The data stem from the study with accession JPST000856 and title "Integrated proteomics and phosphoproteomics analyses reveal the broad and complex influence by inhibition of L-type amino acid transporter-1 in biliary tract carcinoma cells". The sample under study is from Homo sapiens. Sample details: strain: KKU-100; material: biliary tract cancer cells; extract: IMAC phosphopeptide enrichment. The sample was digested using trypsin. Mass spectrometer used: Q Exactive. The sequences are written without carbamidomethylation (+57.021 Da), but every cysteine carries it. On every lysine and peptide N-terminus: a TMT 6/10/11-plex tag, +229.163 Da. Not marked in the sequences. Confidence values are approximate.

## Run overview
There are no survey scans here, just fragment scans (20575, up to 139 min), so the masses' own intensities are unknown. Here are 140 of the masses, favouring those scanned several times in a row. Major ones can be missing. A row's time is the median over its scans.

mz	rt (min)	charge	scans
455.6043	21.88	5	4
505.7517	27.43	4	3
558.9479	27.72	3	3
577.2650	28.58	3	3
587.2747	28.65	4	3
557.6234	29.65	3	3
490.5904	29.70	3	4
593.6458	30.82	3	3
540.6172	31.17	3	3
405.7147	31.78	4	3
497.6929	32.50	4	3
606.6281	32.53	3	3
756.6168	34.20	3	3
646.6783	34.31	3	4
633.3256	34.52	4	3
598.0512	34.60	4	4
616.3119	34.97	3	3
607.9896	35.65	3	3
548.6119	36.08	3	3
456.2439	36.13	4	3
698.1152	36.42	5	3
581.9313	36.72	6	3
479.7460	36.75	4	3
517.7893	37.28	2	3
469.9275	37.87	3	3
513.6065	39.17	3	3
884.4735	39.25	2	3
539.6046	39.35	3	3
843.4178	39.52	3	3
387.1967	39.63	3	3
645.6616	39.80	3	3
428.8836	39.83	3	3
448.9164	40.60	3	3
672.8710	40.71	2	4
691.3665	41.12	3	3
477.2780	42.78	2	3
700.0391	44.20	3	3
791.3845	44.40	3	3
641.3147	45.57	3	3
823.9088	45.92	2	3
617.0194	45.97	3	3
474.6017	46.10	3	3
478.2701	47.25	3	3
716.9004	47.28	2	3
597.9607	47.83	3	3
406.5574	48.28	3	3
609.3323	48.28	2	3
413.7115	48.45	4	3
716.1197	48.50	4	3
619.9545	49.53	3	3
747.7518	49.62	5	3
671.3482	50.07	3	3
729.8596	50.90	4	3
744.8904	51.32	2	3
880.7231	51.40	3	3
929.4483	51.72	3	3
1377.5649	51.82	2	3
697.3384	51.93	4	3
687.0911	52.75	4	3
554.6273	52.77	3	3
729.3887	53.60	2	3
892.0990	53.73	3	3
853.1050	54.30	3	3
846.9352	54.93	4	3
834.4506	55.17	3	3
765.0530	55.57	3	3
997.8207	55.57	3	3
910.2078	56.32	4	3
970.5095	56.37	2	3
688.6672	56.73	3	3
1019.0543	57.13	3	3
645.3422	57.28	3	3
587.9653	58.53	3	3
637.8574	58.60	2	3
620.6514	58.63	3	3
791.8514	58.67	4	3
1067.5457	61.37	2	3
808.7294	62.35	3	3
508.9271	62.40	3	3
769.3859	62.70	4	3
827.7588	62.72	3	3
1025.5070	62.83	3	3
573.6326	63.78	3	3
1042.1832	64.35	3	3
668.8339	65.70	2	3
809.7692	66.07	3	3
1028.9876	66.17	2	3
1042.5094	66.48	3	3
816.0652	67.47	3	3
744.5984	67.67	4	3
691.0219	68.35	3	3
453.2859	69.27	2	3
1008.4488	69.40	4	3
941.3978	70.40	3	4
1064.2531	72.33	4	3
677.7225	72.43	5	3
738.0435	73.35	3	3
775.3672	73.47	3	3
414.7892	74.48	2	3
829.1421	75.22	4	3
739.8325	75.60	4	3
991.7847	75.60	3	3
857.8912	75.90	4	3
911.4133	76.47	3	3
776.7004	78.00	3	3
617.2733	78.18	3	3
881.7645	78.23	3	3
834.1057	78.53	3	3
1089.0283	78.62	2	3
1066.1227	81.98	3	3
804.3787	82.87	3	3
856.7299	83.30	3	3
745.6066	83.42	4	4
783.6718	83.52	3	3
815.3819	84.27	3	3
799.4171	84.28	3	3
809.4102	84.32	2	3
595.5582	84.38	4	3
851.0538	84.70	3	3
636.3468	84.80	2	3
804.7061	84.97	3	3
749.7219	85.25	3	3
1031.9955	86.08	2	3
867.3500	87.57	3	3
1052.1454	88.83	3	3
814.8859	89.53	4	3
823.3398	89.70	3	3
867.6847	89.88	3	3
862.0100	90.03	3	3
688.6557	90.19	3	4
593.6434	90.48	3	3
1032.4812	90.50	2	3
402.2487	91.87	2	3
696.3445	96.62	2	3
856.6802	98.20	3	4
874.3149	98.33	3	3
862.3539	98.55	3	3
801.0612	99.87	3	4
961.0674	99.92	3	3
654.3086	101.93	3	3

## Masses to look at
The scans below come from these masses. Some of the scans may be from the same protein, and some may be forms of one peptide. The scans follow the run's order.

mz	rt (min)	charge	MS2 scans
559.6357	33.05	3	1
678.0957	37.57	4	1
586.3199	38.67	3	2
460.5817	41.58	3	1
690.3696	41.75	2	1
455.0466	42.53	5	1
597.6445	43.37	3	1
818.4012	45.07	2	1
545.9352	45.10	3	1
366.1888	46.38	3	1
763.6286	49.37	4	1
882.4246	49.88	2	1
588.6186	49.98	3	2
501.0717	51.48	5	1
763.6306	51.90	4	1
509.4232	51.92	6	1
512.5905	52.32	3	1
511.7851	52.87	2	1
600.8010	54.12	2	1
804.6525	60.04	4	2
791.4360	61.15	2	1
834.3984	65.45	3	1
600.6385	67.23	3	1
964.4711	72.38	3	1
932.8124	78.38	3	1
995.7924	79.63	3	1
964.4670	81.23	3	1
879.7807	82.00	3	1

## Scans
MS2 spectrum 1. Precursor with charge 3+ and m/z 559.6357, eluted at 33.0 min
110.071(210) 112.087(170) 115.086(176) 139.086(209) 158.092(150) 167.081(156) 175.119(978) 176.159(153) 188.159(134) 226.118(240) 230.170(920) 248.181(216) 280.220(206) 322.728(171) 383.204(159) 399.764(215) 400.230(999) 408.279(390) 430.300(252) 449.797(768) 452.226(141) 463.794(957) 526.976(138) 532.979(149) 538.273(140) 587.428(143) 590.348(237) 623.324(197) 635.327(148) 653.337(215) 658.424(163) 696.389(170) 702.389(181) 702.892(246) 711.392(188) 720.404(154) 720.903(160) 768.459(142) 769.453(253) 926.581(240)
Call: KGPGQPSS[+79.9663]PQR 0.90; else KGPGQPS[+79.9663]SPQR 0.10
The peaks do not settle the modification site.
Source protein: CD2 antigen cytoplasmic tail-binding protein 2 (CD2BP2, O95400)
Fragment annotation for the leading candidate: y1 +R at 175.119 | y3 +PQ at 400.230 | b1 +K at 587.428 | b2^2 +G at 322.728 | b4^2 +PG at 399.764 | b5 +Q at 926.581 | b5^2 at 463.794 | y1-NH3 at 158.092 | y3-NH3 at 383.204 | y6-H3PO4 at 653.337 | b8-H3PO4^2 at 590.348 | parent-H3PO4^3 at 526.976 | internal QP at 226.118 | R-NH3 immonium at 112.087 | whole tag at 230.170

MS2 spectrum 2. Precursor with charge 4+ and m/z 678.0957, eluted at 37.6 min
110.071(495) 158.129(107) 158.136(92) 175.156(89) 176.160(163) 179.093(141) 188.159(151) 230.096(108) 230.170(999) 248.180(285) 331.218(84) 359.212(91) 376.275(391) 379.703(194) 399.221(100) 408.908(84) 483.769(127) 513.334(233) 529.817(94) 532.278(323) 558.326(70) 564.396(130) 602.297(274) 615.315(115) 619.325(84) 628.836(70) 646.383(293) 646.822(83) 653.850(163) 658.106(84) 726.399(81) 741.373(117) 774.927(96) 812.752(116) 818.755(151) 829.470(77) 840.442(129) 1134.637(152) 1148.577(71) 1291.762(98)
Call: EQDRVHS[+79.9663]PCPTSGSEKK 0.90
Source protein: RNA-binding region-containing protein 3 (RNPC3, Q96LT9)
Fragment annotation: y1 +K at 376.275 | y8 at 1291.762 | y8^2 at 646.383 | y9^2 +C at 726.399 | y10^2 +P at 774.927 | b1 +E at 359.212 | b3 +QD at 602.297 | b4^2 +R at 379.703 | b4-NH3 at 741.373 | b5-NH3 at 840.442 | b7-H3PO4^2 at 532.278 | a1 at 331.218 | H immonium at 110.071 | whole tag at 230.170

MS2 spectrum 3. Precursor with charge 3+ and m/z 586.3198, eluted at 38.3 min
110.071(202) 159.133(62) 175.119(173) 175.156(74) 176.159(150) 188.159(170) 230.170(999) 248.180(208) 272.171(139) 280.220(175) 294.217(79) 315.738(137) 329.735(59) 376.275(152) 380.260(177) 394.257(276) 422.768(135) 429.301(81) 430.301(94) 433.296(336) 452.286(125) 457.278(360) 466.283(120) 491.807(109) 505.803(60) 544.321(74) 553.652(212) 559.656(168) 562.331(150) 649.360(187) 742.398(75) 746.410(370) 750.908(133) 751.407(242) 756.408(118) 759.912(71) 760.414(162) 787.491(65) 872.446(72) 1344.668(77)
Call: KAEGS[+79.9663]PSEGK 0.99
Source protein: Ribosome-binding protein 1 (RRBP1, Q9P2E9)
Fragment annotation: y1 +K at 376.275 | y2 +G at 433.296 | b1^2 +K at 294.217 | b2^2 +A at 329.735 | b3^2 +E at 394.257 | b4^2 +G at 422.768 | b5-H3PO4^2 at 457.278 | b6-H3PO4^2 at 505.803 | whole tag at 230.170

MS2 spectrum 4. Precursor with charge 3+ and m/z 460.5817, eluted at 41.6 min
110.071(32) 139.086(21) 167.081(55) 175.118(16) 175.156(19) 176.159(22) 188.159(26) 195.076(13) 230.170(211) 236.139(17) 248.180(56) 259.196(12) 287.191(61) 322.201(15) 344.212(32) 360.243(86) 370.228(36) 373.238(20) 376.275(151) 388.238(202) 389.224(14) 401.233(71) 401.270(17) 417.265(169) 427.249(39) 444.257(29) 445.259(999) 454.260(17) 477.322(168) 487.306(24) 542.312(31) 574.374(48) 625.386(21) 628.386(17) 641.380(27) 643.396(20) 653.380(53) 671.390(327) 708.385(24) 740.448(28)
Call: GTGPPS[+79.9663]PTK 0.99
Source protein: Tubulinyl-Tyr carboxypeptidase 1 (VASH1, Q7L8A9)
Fragment annotation: y1 +K at 376.275 | y2 +T at 477.322 | y3 +P at 574.374 | b1 +G at 287.191 | b2 +T at 388.238 | b3 +G at 445.259 | b4 +P at 542.312 | y4-H3PO4 at 643.396 | y4-H3PO4^2 at 322.201 | y5-H3PO4 at 740.448 | b2-H2O at 370.228 | b3-H2O at 427.249 | b6-H3PO4 at 708.385 | a1 at 259.196 | a2 at 360.243 | a3 at 417.265 | whole tag at 230.170

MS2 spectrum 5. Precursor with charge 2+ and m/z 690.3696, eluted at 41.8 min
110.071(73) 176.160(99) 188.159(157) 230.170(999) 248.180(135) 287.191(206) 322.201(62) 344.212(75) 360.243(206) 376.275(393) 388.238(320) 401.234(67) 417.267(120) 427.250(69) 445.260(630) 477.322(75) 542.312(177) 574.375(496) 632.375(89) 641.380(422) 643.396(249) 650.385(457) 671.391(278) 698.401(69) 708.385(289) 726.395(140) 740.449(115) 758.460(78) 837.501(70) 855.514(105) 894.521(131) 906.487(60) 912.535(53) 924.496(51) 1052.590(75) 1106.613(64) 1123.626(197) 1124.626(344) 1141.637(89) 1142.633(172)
The same neutral mass as scan 4, in a different charge state and at about the same time. Recurring here: that scan's b1, b2, b3, b4, y1, y2 and y3.
Call: GTGPPS[+79.9663]PTK 0.99
Source protein: Tubulinyl-Tyr carboxypeptidase 1 (VASH1, Q7L8A9)
Fragment annotation: y1 +K at 376.275 | y2 +T at 477.322 | y3 +P at 574.375 | b1 +G at 287.191 | b2 +T at 388.238 | b3 +G at 445.260 | b4 +P at 542.312 | y4-H3PO4 at 643.396 | y4-H3PO4^2 at 322.201 | y5-H3PO4 at 740.449 | y6-H3PO4 at 837.501 | y7-H3PO4 at 894.521 | b3-H2O at 427.250 | b6-H3PO4 at 708.385 | b8-H3PO4 at 906.487 | a2 at 360.243 | a3 at 417.267 | parent-H3PO4^2 at 641.380 | whole tag at 230.170

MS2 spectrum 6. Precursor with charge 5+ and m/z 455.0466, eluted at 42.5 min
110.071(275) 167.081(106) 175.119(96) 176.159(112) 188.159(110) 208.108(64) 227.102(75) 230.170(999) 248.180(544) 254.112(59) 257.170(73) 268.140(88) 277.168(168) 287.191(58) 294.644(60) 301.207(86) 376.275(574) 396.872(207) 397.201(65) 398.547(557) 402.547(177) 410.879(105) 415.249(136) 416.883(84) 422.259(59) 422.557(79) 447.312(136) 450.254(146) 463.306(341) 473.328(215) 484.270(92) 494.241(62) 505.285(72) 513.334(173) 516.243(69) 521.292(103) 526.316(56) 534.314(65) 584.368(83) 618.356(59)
Call: ANS[+79.9663]PEKPPEAGAAHK 0.99
Source protein: Leucine-rich repeat and WD repeat-containing protein 1 (LRWD1, Q9UFC0)
Fragment annotation: y1 +K at 376.275 | y2 +H at 513.334 | y2^2 at 257.170 | y3 +A at 584.368 | y8^2 at 505.285 | b1 +A at 301.207 | b2 +N at 415.249 | b3-H3PO4 at 484.270 | b6-H3PO4^2 at 534.314 | H immonium at 110.071 | whole tag at 230.170

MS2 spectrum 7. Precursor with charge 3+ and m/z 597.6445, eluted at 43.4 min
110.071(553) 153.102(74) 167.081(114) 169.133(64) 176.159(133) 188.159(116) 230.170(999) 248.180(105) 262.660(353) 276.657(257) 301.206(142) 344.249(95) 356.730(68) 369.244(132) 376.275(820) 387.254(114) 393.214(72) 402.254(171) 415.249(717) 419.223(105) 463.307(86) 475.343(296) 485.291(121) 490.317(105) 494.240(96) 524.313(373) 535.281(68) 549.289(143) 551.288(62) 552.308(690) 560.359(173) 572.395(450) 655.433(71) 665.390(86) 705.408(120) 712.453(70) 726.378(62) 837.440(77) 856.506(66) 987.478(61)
Call: ANHLGDSGGT[+79.9663]PVK 0.95
Source protein: TBC1 domain family member 1 (TBC1D1, Q86TI0)
Fragment annotation: y1 +K at 376.275 | y2 +V at 475.343 | y3 +P at 572.395 | b1 +A at 301.206 | b2 +N at 415.249 | b3 +H at 552.308 | b3^2 at 276.657 | b4 +L at 665.390 | b6 +GD at 837.440 | b6^2 at 419.223 | y4-H3PO4 at 655.433 | y5-H3PO4 at 712.453 | y5-H3PO4^2 at 356.730 | y7-H3PO4 at 856.506 | b3-NH3 at 535.281 | a2 at 387.254 | a3 at 524.313 | H immonium at 110.071 | whole tag at 230.170

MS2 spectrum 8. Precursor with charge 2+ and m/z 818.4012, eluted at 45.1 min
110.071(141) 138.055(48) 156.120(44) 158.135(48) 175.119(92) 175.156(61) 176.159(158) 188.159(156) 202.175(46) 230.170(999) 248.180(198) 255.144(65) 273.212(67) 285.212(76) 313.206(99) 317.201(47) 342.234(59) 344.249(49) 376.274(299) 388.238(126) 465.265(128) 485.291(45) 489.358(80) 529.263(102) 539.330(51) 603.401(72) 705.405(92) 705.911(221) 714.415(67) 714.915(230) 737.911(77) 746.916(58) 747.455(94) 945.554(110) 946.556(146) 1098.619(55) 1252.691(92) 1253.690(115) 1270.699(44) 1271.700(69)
Call: M[+15.9949]M[+15.9949]S[+79.9663]PTGSNLK 0.90
Source protein: Zinc finger FYVE domain-containing protein 16 (ZFYVE16, Q7Z3T8)
Fragment annotation: y1 +K at 376.274 | y2 +L at 489.358 | y3 +N at 603.401 | y5 +GS at 747.455 | y7 +PT at 945.554 | whole tag at 230.170

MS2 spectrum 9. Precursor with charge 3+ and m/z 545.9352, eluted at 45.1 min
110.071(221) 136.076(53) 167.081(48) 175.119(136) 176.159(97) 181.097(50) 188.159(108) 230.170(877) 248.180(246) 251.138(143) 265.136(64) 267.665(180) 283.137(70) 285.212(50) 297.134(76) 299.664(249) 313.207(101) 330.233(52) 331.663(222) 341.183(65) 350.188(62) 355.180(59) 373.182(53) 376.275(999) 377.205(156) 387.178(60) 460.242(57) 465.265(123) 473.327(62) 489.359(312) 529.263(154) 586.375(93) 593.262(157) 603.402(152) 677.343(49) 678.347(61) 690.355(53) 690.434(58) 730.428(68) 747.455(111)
The same neutral mass as scan 8, at another charge and at about the same time. The peaks in common include scan 8's y1, y2, y3 and y5.
Call: M[+15.9949]M[+15.9949]S[+79.9663]PTGSNLK 0.98
Source protein: Zinc finger FYVE domain-containing protein 16 (ZFYVE16, Q7Z3T8)
Fragment annotation: y1 +K at 376.275 | y2 +L at 489.359 | y3 +N at 603.402 | y4 +S at 690.434 | y5 +G at 747.455 | b1 +M[+15.9949] at 377.205 | y3-NH3 at 586.375 | y5-NH3 at 730.428 | b2-CH4SO at 460.242 | b3-H3PO4 at 593.262 | whole tag at 230.170

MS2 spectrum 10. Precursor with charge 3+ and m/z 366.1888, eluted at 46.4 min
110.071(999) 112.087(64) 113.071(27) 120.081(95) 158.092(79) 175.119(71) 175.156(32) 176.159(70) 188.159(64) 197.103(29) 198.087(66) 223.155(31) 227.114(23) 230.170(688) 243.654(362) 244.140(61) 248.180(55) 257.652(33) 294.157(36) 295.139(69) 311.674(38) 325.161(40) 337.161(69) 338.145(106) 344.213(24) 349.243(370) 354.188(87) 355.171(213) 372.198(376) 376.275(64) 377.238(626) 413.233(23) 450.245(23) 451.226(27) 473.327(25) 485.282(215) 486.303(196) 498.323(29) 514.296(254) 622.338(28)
Call: none found

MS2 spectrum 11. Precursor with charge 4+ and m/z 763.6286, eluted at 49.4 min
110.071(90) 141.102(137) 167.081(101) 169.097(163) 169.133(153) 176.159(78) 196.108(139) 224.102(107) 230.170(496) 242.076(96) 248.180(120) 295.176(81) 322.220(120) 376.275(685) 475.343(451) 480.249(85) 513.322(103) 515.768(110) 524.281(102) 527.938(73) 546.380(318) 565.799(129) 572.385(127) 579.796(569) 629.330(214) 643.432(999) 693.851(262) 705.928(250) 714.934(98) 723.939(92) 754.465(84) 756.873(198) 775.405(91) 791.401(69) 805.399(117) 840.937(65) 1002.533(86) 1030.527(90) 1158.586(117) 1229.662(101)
Call: RACASPSAQVEGS[+79.9663]PVAGSDGSQPAVK 0.90
Source protein: Leucine-rich repeat and WD repeat-containing protein 1 (LRWD1, Q9UFC0)
Fragment annotation: y1 +K at 376.275 | y2 +V at 475.343 | y3 +A at 546.380 | y4 +P at 643.432 | y4^2 at 322.220 | b5 at 775.405 | b7^2 +PS at 480.249 | b8 +A at 1030.527 | b8^2 at 515.768 | b9 +Q at 1158.586 | b9^2 at 579.796 | b10^2 +V at 629.330 | b11^2 +E at 693.851 | y5-NH3 at 754.465 | b13-H3PO4^2 at 756.873 | b14-H3PO4^2 at 805.399 | a8 at 1002.533 | internal PA-CO at 141.102 | internal PA at 169.097 | whole tag at 230.170

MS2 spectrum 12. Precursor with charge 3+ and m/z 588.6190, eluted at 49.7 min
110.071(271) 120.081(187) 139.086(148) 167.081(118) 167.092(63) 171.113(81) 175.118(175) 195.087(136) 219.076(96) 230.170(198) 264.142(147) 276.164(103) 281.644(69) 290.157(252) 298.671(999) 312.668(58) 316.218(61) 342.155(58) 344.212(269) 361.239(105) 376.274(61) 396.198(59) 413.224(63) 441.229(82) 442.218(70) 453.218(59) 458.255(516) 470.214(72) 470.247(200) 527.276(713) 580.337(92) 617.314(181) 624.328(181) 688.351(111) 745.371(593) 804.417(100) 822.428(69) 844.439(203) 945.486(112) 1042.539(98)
Call: NNS[+79.9663]PPTVGAFGHTR 0.99
Source protein: Ankyrin repeat and LEM domain-containing protein 2 (ANKLE2, Q86XL3)
Fragment annotation: y1 +R at 175.118 | y2 +T at 276.164 | y3 +H at 413.224 | y4 +G at 470.247 | y5 +F at 617.314 | y6 +A at 688.351 | y7 +G at 745.371 | y8 +V at 844.439 | y9 +T at 945.486 | y10 +P at 1042.539 | b1 +N at 344.212 | b2 +N at 458.255 | y3-NH3 at 396.198 | y4-NH3 at 453.218 | b2-NH3 at 441.229 | b3-H3PO4 at 527.276 | b4-H3PO4 at 624.328 | b6-H3PO4 at 822.428 | a1 at 316.218 | internal GH-CO at 167.092 | internal GH at 195.087 | internal FGH at 342.155 | H immonium at 110.071 | F immonium at 120.081 | whole tag at 230.170

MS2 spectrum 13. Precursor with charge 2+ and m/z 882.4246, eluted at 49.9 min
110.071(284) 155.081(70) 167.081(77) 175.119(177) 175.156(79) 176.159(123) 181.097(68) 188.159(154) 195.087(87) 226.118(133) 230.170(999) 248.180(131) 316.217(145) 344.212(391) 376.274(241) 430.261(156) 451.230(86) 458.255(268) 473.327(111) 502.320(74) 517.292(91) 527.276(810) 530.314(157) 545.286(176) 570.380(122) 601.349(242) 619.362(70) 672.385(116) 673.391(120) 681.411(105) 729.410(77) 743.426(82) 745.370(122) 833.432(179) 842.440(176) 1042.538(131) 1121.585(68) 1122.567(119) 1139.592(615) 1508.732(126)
Same neutral mass as scan 12, at another charge and at about the same time. Recurring here: that scan's b1, b2, y1, y7 and y10.
Call: NNS[+79.9663]PPTVGAFGHTR 0.90
Source protein: Ankyrin repeat and LEM domain-containing protein 2 (ANKLE2, Q86XL3)
Fragment annotation: y1 +R at 175.119 | y7 at 745.370 | y10 +PTV at 1042.538 | y11 +P at 1139.592 | b1 +N at 344.212 | b2 +N at 458.255 | y11-H2O at 1121.585 | y11-NH3 at 1122.567 | b3-H3PO4 at 527.276 | a1 at 316.217 | a2 at 430.261 | parent-H3PO4^2 at 833.432 | internal GH at 195.087 | H immonium at 110.071 | whole tag at 230.170

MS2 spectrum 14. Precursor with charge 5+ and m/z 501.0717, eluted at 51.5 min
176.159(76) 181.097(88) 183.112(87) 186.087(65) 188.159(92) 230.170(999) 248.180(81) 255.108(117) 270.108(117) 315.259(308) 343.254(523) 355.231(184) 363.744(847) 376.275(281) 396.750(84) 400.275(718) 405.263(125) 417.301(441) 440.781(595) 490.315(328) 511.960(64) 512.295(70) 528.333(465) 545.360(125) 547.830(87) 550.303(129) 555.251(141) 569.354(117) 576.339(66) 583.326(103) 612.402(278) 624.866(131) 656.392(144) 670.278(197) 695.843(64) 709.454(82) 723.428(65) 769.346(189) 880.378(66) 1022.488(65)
Call: IGQQVDREPGDVAT[+79.9663]PPRK 0.99
Source protein: Origin recognition complex subunit 6 (ORC6, Q9Y5N6)
Fragment annotation: y1 +K at 376.275 | y4^2 +PPR at 363.744 | b1 +I at 343.254 | b2 +G at 400.275 | b3 +Q at 528.333 | b4 +Q at 656.392 | y3-NH3 at 612.402 | y4-NH3 at 709.454 | y4-NH3^2 at 355.231 | y5-H3PO4^2 at 405.263 | y6-H3PO4^2 at 440.781 | y7-H3PO4^2 at 490.315 | y8-H3PO4^2 at 547.830 | y9-H3PO4^2 at 576.339 | y10-H3PO4^2 at 624.866 | a1 at 315.259 | internal GQ at 186.087 | internal PGD at 270.108 | whole tag at 230.170

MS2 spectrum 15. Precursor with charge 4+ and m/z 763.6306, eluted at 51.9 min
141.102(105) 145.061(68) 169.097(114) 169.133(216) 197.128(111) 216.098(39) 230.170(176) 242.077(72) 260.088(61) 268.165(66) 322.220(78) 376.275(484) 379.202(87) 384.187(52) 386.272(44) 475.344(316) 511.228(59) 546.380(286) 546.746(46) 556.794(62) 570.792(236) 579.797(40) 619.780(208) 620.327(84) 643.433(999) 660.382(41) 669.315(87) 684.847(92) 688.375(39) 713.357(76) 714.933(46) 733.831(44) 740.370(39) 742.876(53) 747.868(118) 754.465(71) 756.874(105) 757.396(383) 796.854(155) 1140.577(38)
The same precursor as scan 11, but 3 min later. A modification may sit on another residue here, which would move the fragments between the two sites. Recurring here: that scan's y1, y2, y3, y4 and y4^2.
Call: RACAS[+79.9663]PSAQVEGSPVAGSDGSQPAVK 0.90
Source protein: Leucine-rich repeat and WD repeat-containing protein 1 (LRWD1, Q9UFC0)
Fragment annotation: y1 +K at 376.275 | y2 +V at 475.344 | y3 +A at 546.380 | y4 +P at 643.433 | y4^2 at 322.220 | b1 +R at 386.272 | b4 +ACA at 688.375 | b9^2 at 619.780 | b10^2 +V at 669.315 | b11^2 +E at 733.831 | y5-NH3 at 754.465 | b5-H3PO4 at 757.396 | b5-H3PO4^2 at 379.202 | b7-H2O^2 at 511.228 | b8-H2O^2 at 546.746 | b9-H3PO4 at 1140.577 | b9-H3PO4^2 at 570.792 | b10-H3PO4^2 at 620.327 | b11-H3PO4^2 at 684.847 | b12-H3PO4^2 at 713.357 | b13-H3PO4^2 at 756.874 | b13-H2O^2 at 796.854 | a4 at 660.382 | internal PA-CO at 141.102 | internal GS at 145.061 | internal PA at 169.097 | internal PV-CO at 169.133 | internal PV at 197.128 | internal SQ at 216.098 | internal GSD-H2O at 242.077 | internal GSD at 260.088 | internal PVA at 268.165 | internal PSAQ at 384.187 | whole tag at 230.170

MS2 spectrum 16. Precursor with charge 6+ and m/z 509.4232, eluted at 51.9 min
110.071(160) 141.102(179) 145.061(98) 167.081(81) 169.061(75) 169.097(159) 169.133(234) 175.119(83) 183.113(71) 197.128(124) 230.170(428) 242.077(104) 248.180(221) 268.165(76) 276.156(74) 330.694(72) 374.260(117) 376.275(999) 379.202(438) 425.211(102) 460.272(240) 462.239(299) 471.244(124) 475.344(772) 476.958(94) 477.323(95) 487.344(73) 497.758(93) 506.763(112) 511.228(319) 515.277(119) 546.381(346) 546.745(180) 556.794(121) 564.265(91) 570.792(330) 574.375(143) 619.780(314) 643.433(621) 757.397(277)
Same neutral mass as scan 15, in a different charge state and at about the same time. Recurring here: that scan's b9^2, y1, y2, y3 and y4.
Call: RACAS[+79.9663]PSAQVEGSPVAGSDGSQPAVK 0.90
Source protein: Leucine-rich repeat and WD repeat-containing protein 1 (LRWD1, Q9UFC0)
Fragment annotation: y1 +K at 376.275 | y2 +V at 475.344 | y3 +A at 546.381 | y4 +P at 643.433 | b9^2 at 619.780 | b5-H3PO4 at 757.397 | b5-H3PO4^2 at 379.202 | b7-H3PO4^2 at 471.244 | b7-H2O^2 at 511.228 | b8-H3PO4^2 at 506.763 | b8-H2O^2 at 546.745 | b9-H3PO4^2 at 570.792 | internal PA-CO at 141.102 | internal GS at 145.061 | internal PA at 169.097 | internal PV-CO at 169.133 | internal PV at 197.128 | internal PVA at 268.165 | whole tag at 230.170

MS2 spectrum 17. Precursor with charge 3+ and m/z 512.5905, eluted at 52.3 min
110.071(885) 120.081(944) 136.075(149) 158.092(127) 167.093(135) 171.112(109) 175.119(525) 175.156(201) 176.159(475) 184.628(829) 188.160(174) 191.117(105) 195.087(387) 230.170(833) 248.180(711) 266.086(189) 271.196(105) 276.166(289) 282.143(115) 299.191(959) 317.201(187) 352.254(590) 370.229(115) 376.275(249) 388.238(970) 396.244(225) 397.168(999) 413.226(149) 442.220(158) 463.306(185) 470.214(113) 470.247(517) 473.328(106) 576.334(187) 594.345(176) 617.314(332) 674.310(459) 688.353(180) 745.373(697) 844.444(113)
Relative to scan 12, the neutral mass is about 228.09 Da lighter. Recurring here: that scan's y1, y2, y3, y4, y5, y6, y7 and y8.
Call: S[+79.9663]PPTVGAFGHTR 0.99
Source protein: Ankyrin repeat and LEM domain-containing protein 2 (ANKLE2, Q86XL3)
Fragment annotation: y1 +R at 175.119 | y2 +T at 276.166 | y3 +H at 413.226 | y4 +G at 470.247 | y5 +F at 617.314 | y6 +A at 688.353 | y7 +G at 745.373 | y8 +V at 844.444 | b1 +S[+79.9663] at 397.168 | y1-NH3 at 158.092 | b2-H3PO4 at 396.244 | b4-H3PO4 at 594.345 | b4-H2O at 674.310 | internal GH-CO at 167.093 | internal GH at 195.087 | H immonium at 110.071 | F immonium at 120.081 | whole tag at 230.170

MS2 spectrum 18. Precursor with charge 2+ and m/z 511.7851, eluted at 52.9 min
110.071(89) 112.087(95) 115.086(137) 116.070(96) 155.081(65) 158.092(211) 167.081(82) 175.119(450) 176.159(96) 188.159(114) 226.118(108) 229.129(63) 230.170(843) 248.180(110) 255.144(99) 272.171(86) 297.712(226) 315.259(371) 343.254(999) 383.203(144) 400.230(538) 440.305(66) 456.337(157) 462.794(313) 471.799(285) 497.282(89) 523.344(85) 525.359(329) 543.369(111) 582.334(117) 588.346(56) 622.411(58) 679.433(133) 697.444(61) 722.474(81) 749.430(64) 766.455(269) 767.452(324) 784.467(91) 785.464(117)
Call: LLS[+79.9663]PGAR 0.99
Source protein: Catechol O-methyltransferase (COMT, P21964)
Fragment annotation: y1 +R at 175.119 | y4 +PGA at 400.230 | b1 +L at 343.254 | b2 +L at 456.337 | y1-NH3 at 158.092 | y2-NH3 at 229.129 | y4-NH3 at 383.203 | y6-H3PO4 at 582.334 | b3-H3PO4 at 525.359 | b4-H3PO4 at 622.411 | b5-H3PO4 at 679.433 | a1 at 315.259 | parent-H3PO4^2 at 462.794 | internal PG at 155.081 | internal PGA at 226.118 | R-NH3 immonium at 112.087 | whole tag at 230.170

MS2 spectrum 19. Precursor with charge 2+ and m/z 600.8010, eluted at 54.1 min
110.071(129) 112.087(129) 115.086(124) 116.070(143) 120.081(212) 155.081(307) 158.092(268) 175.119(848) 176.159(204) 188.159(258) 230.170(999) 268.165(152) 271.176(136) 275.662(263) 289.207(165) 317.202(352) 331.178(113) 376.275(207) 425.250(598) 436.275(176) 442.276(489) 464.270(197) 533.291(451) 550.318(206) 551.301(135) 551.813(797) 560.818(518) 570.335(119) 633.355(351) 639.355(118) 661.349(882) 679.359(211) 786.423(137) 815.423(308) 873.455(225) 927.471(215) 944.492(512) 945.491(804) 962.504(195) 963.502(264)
Call: SFS[+79.9663]QPGLR 0.99
Source protein: TBC1 domain family member 1 (TBC1D1, Q86TI0)
Fragment annotation: y1 +R at 175.119 | y4 +PGL at 442.276 | y5 +Q at 570.335 | b1 +S at 317.202 | b2 +F at 464.270 | y1-NH3 at 158.092 | y2-NH3 at 271.176 | y4-NH3 at 425.250 | y6-H3PO4 at 639.355 | y7-H3PO4 at 786.423 | b3-H3PO4 at 533.291 | b4-H3PO4 at 661.349 | b6-H3PO4 at 815.423 | a1 at 289.207 | a2 at 436.275 | parent-H3PO4^2 at 551.813 | internal PG at 155.081 | internal PGL at 268.165 | R-NH3 immonium at 112.087 | F immonium at 120.081 | whole tag at 230.170

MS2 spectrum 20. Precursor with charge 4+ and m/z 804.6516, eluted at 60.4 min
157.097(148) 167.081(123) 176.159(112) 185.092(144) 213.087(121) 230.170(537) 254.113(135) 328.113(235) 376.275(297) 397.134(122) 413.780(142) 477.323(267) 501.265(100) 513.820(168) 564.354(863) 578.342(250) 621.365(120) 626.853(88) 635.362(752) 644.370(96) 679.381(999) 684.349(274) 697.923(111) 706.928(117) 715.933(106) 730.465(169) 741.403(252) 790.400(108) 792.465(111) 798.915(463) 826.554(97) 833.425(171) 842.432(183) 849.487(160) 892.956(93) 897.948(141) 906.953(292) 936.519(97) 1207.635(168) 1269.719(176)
Call: GKLS[+79.9663]AEENPDDSEVPSSSGINSTK 0.90
Source protein: General transcription factor 3C polypeptide 3 (GTF3C3, Q9Y5Q9)
Fragment annotation: y1 +K at 376.275 | y2 +T at 477.323 | y3 +S at 564.354 | b8^2 at 684.349 | b4-H3PO4 at 826.554 | b4-H3PO4^2 at 413.780 | b6-H3PO4^2 at 513.820 | b7-H3PO4^2 at 578.342 | b8-H3PO4 at 1269.719 | b8-H3PO4^2 at 635.362 | b10-H3PO4^2 at 741.403 | b11-H3PO4^2 at 798.915 | b12-H3PO4^2 at 842.432 | b13-H3PO4^2 at 906.953 | internal PS-CO at 157.097 | internal PS-H2O at 167.081 | internal PS at 185.092 | internal PD at 213.087 | internal PDD at 328.113 | whole tag at 230.170

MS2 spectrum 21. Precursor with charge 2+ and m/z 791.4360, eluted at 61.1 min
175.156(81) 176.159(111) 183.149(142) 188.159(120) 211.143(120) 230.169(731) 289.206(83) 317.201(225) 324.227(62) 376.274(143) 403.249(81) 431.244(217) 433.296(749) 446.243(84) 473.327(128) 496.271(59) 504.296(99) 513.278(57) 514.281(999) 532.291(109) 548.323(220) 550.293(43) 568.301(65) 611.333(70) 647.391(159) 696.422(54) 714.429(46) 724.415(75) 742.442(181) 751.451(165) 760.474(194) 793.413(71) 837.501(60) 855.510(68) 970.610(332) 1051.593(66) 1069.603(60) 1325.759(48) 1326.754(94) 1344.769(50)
Call: SNT[+79.9663]PILVDGK 0.99
Source protein: Glucose-6-phosphate isomerase (GPI, P06744)
Fragment annotation: y1 +K at 376.274 | y2 +G at 433.296 | y3 +D at 548.323 | y4 +V at 647.391 | y5 +L at 760.474 | y7 +PI at 970.610 | b1 +S at 317.201 | b2 +N at 431.244 | b3-H3PO4 at 514.281 | b4-H3PO4 at 611.333 | b5-H3PO4 at 724.415 | b6-H3PO4 at 837.501 | b8-H3PO4 at 1051.593 | a1 at 289.206 | a2 at 403.249 | parent-H3PO4^2 at 742.442 | internal PI-CO at 183.149 | internal PI at 211.143 | internal PIL at 324.227 | whole tag at 230.169

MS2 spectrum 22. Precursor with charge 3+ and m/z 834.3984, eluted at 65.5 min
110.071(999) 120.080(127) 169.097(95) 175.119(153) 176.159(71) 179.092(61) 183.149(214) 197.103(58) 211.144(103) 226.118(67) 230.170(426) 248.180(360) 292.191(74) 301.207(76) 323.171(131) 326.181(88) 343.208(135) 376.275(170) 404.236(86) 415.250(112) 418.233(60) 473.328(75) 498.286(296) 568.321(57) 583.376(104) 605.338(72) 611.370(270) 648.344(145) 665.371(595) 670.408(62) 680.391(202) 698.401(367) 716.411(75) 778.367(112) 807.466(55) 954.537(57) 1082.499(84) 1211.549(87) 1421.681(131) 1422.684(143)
Call: ANT[+79.9663]LSHFPIECQEPPQPAR 0.98
Source protein: TBC1 domain family member 1 (TBC1D1, Q86TI0)
Fragment annotation: y1 +R at 175.119 | y3 +PA at 343.208 | y5 +PQ at 568.321 | y6 +P at 665.371 | y9 +CQE at 1082.499 | y10 +E at 1211.549 | y12 +PI at 1421.681 | b1 +A at 301.207 | b2 +N at 415.250 | y3-NH3 at 326.181 | y6-NH3 at 648.344 | b3-H3PO4 at 498.286 | b4-H3PO4 at 611.370 | b5-H3PO4 at 698.401 | b5-H2O at 778.367 | b6-H3PO4^2 at 418.233 | internal PA at 169.097 | internal PI-CO at 183.149 | internal PI at 211.144 | internal PQ at 226.118 | internal PPQ at 323.171 | H immonium at 110.071 | F immonium at 120.080 | whole tag at 230.170 | y12 iso1 at 1422.684

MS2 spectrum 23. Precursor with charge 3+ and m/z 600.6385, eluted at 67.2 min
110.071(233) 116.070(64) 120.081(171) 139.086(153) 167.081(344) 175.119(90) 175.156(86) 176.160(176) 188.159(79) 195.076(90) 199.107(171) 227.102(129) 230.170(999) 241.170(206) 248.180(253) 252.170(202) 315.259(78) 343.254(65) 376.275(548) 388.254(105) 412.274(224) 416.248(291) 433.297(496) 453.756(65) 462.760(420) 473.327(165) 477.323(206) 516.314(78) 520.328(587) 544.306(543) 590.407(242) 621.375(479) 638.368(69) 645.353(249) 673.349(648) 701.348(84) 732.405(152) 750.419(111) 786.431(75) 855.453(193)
Call: WQELS[+79.9663]PETSGK 0.99
Source protein: E3 ubiquitin-protein ligase RNF216 (RNF216, Q9NWF9)
Fragment annotation: y1 +K at 376.275 | y2 +G at 433.297 | y3 +S at 520.328 | y4 +T at 621.375 | y5 +E at 750.419 | b1 +W at 416.248 | b2 +Q at 544.306 | b3 +E at 673.349 | b4 +L at 786.431 | y5-H2O at 732.405 | b5-H3PO4 at 855.453 | a1 at 388.254 | a2 at 516.314 | a3 at 645.353 | internal PE-CO at 199.107 | internal PE at 227.102 | whole tag at 230.170

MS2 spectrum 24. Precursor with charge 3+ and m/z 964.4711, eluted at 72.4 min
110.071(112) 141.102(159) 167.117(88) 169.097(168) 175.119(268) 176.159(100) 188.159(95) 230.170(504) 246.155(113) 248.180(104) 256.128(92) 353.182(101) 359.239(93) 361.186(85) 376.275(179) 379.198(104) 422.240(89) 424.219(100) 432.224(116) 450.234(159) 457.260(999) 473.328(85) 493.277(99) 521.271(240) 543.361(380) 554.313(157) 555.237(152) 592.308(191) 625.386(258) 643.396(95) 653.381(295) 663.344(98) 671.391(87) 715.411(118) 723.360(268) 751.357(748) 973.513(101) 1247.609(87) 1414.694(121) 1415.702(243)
Call: SGT[+79.9663]PVPPPSAAAAPASGEM[+15.9949]TMDALLAR 0.50; else SGT[+79.9663]PVPPPSAAAAPASGEMTM[+15.9949]DALLAR 0.30; else S[+79.9663]GTPVPPPSAAAAPASGEMTM[+15.9949]DALLAR 0.05
The peaks do not settle the modification site.
Source protein: Ankyrin repeat and LEM domain-containing protein 2 (ANKLE2, Q86XL3)
Fragment annotation for the leading candidate: y1 +R at 175.119 | y2 +A at 246.155 | y3 +L at 359.239 | y5 +AL at 543.361 | b3 +SGT[+79.9663] at 555.237 | b5 +PV at 751.357 | y9-CH4SO at 973.513 | y14-CH4SO at 1414.694 | b3-H3PO4 at 457.260 | b4-H3PO4 at 554.313 | b5-H3PO4 at 653.381 | a5 at 723.360 | internal AP-CO at 141.102 | internal AP at 169.097 | internal PSA at 256.128 | internal PPSA at 353.182 | internal PPPS at 379.198 | internal PPSAA at 424.219 | internal PPPSA at 450.234 | internal PPPSAA at 521.271 | whole tag at 230.170

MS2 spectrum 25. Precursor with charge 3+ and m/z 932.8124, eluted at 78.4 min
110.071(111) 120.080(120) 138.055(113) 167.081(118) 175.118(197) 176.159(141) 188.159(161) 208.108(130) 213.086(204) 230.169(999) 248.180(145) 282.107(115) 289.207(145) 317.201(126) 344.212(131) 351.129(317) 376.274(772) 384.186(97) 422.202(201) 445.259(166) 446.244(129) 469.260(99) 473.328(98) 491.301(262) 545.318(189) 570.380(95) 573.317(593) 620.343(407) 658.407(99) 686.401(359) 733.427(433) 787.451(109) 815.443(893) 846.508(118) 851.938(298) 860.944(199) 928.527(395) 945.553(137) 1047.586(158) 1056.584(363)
Call: NTQIELQSS[+79.9663]PDVQNSLLEDK 0.80; else NTQIELQS[+79.9663]SPDVQNSLLEDK 0.10
The peaks do not settle the modification site.
Source protein: Protein TASOR (TASOR, Q9UK61)
Fragment annotation for the leading candidate: y1 +K at 376.274 | y2 +D at 491.301 | y3 +E at 620.343 | y4 +L at 733.427 | y5 +L at 846.508 | y7 +NS at 1047.586 | b1 +N at 344.212 | b2 +T at 445.259 | b3 +Q at 573.317 | b4 +I at 686.401 | b5 +E at 815.443 | b6 +L at 928.527 | b7 +Q at 1056.584 | a3 at 545.318 | a4 at 658.407 | a5 at 787.451 | internal PD at 213.086 | whole tag at 230.169

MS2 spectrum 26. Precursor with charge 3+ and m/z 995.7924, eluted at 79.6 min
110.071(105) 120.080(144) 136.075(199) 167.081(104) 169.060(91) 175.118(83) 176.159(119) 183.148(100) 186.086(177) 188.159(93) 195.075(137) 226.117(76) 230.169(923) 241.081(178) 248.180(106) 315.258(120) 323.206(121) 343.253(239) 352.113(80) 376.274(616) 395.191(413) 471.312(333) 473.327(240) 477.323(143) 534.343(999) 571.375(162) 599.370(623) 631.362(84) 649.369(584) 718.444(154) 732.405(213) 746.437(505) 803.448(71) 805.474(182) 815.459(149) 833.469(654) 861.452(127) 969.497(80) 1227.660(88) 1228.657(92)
Call: LQQFSPLS[+79.9663]DYEGQEEEM[+15.9949]N[+0.9840]GTK 0.85
Source protein: Protein TASOR (TASOR, Q9UK61)
Fragment annotation: y1 +K at 376.274 | y2 +T at 477.323 | y3 +G at 534.343 | y4 +N[+0.9840] at 649.369 | b1 +L at 343.253 | b2 +Q at 471.312 | b3 +Q at 599.370 | b4 +F at 746.437 | b5 +S at 833.469 | y4-H2O at 631.362 | y5-CH4SO at 732.405 | y6-CH4SO at 861.452 | b5-H2O at 815.459 | b9-H3PO4 at 1227.660 | a1 at 315.258 | a3 at 571.375 | a4 at 718.444 | a5 at 805.474 | internal GQ at 186.086 | F immonium at 120.080 | Y immonium at 136.075 | whole tag at 230.169 | b9-H3PO4 iso1 at 1228.657

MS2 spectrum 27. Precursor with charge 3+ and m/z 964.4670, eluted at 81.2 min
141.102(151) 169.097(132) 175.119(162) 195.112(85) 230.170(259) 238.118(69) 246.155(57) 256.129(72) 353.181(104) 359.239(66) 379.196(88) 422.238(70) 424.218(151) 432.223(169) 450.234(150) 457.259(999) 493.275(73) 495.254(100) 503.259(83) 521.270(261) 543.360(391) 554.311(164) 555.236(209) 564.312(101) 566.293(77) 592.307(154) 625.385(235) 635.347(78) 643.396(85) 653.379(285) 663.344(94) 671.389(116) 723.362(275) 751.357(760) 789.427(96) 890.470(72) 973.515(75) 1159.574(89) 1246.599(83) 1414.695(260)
Call: SGT[+79.9663]PVPPPSAAAAPASGEM[+15.9949]TMDALLAR 0.75; else S[+79.9663]GTPVPPPSAAAAPASGEM[+15.9949]TMDALLAR 0.10
The peaks do not settle the modification site.
Source protein: Ankyrin repeat and LEM domain-containing protein 2 (ANKLE2, Q86XL3)
Fragment annotation for the leading candidate: y1 +R at 175.119 | y2 +A at 246.155 | y3 +L at 359.239 | y5 +AL at 543.360 | y7 +MD at 789.427 | y8 +T at 890.470 | b3 +SGT[+79.9663] at 555.236 | b5 +PV at 751.357 | y9-CH4SO at 973.515 | y11-CH4SO at 1159.574 | y12-CH4SO at 1246.599 | y14-CH4SO at 1414.695 | b3-H3PO4 at 457.259 | b4-H3PO4 at 554.311 | b5-H3PO4 at 653.379 | a5 at 723.362 | internal AP-CO at 141.102 | internal AP at 169.097 | internal PP at 195.112 | internal PSA-H2O at 238.118 | internal PSA at 256.129 | internal PPSA at 353.181 | internal PPPS at 379.196 | internal PPSAA at 424.218 | internal PPPSA at 450.234 | internal PPSAAA at 495.254 | internal PPPSAA at 521.270 | whole tag at 230.170

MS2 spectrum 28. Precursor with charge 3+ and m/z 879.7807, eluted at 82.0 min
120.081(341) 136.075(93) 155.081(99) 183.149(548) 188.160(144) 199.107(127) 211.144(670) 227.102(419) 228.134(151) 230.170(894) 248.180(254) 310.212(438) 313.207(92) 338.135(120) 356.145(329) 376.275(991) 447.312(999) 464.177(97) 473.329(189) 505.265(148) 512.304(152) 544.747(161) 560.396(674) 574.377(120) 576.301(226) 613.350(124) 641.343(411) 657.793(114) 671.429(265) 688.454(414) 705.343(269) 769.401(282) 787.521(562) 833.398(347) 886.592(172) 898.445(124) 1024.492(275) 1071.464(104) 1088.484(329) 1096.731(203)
Call: M[+15.9949]AGAEQES[+79.9663]GPEEPLVVQLAK 0.99
Source protein: Cytokine receptor-like factor 2 (CRLF2, Q9HC73)
Fragment annotation: y1 +K at 376.275 | y2 +A at 447.312 | y3 +L at 560.396 | y4 +Q at 688.454 | y5 +V at 787.521 | y6 +V at 886.592 | y8 +PL at 1096.731 | b3 +M[+15.9949]AG at 505.265 | b4 +A at 576.301 | b5 +E at 705.343 | b6 +Q at 833.398 | y4-NH3 at 671.429 | b4-CH4SO at 512.304 | b5-CH4SO at 641.343 | b6-CH4SO at 769.401 | b7-CH4SO at 898.445 | b9-H3PO4 at 1088.484 | internal GP at 155.081 | internal PL-CO at 183.149 | internal PE-CO at 199.107 | internal PL at 211.144 | internal PE at 227.102 | internal VQ at 228.134 | internal PLV at 310.212 | internal PEE-H2O at 338.135 | internal PEE at 356.145 | whole tag at 230.170

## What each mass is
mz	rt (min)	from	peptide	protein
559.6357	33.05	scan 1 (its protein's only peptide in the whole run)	KGPGQPSS[+79.9663]PQR (site uncertain)	CD2BP2 (rests on one peptide)
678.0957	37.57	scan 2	EQDRVHS[+79.9663]PCPTSGSEKK	RNPC3
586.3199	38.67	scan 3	KAEGS[+79.9663]PSEGK	RRBP1
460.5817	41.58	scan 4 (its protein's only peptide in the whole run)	GTGPPS[+79.9663]PTK	VASH1 (rests on one peptide)
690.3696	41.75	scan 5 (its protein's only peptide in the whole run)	GTGPPS[+79.9663]PTK	VASH1 (rests on one peptide)
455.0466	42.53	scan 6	ANS[+79.9663]PEKPPEAGAAHK	LRWD1
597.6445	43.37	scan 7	ANHLGDSGGT[+79.9663]PVK	TBC1D1
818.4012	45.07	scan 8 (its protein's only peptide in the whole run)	M[+15.9949]M[+15.9949]S[+79.9663]PTGSNLK	ZFYVE16 (rests on one peptide)
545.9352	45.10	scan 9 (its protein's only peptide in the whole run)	M[+15.9949]M[+15.9949]S[+79.9663]PTGSNLK	ZFYVE16 (rests on one peptide)
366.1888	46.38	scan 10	unknown	-
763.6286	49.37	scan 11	RACASPSAQVEGS[+79.9663]PVAGSDGSQPAVK	LRWD1
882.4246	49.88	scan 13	NNS[+79.9663]PPTVGAFGHTR	ANKLE2
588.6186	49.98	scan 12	NNS[+79.9663]PPTVGAFGHTR	ANKLE2
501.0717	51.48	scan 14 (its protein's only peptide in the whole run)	IGQQVDREPGDVAT[+79.9663]PPRK	ORC6 (rests on one peptide)
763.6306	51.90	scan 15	RACAS[+79.9663]PSAQVEGSPVAGSDGSQPAVK	LRWD1
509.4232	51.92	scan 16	RACAS[+79.9663]PSAQVEGSPVAGSDGSQPAVK	LRWD1
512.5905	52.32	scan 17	S[+79.9663]PPTVGAFGHTR	ANKLE2
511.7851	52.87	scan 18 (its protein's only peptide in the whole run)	LLS[+79.9663]PGAR	COMT (rests on one peptide)
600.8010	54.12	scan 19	SFS[+79.9663]QPGLR	TBC1D1
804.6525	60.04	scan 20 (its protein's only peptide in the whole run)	GKLS[+79.9663]AEENPDDSEVPSSSGINSTK	GTF3C3 (rests on one peptide)
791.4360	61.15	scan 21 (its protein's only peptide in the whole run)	SNT[+79.9663]PILVDGK	GPI (rests on one peptide)
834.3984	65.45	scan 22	ANT[+79.9663]LSHFPIECQEPPQPAR	TBC1D1
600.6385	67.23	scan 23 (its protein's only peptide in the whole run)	WQELS[+79.9663]PETSGK	RNF216 (rests on one peptide)
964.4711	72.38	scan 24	SGT[+79.9663]PVPPPSAAAAPASGEM[+15.9949]TMDALLAR (site uncertain)	ANKLE2
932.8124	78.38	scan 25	NTQIELQSS[+79.9663]PDVQNSLLEDK (site uncertain)	TASOR
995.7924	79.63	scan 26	LQQFSPLS[+79.9663]DYEGQEEEM[+15.9949]N[+0.9840]GTK	TASOR
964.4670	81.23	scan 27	SGT[+79.9663]PVPPPSAAAAPASGEM[+15.9949]TMDALLAR (site uncertain)	ANKLE2
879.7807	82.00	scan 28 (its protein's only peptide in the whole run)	M[+15.9949]AGAEQES[+79.9663]GPEEPLVVQLAK	CRLF2 (rests on one peptide)

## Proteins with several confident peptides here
- Scans 6, 11, 15 and 16: 2 peptides of Leucine-rich repeat and WD repeat-containing protein 1 (LRWD1, Q9UFC0). These scans cover residues 210-224 and 247-272 of its 647 residues.
- Scans 7, 19 and 22: 3 peptides of TBC1 domain family member 1 (TBC1D1, Q86TI0). These scans cover residues 235-242, 594-612 and 643-655 of its 1168 residues.
- Scans 12, 13, 17, 24 and 27: 3 peptides of Ankyrin repeat and LEM domain-containing protein 2 (ANKLE2, Q86XL3). These scans cover residues 45-71 and 660-673 of its 938 residues.
- Scans 25 and 26: 2 peptides of Protein TASOR (TASOR, Q9UK61). These scans cover residues 629-649 and 1544-1563 of its 1670 residues.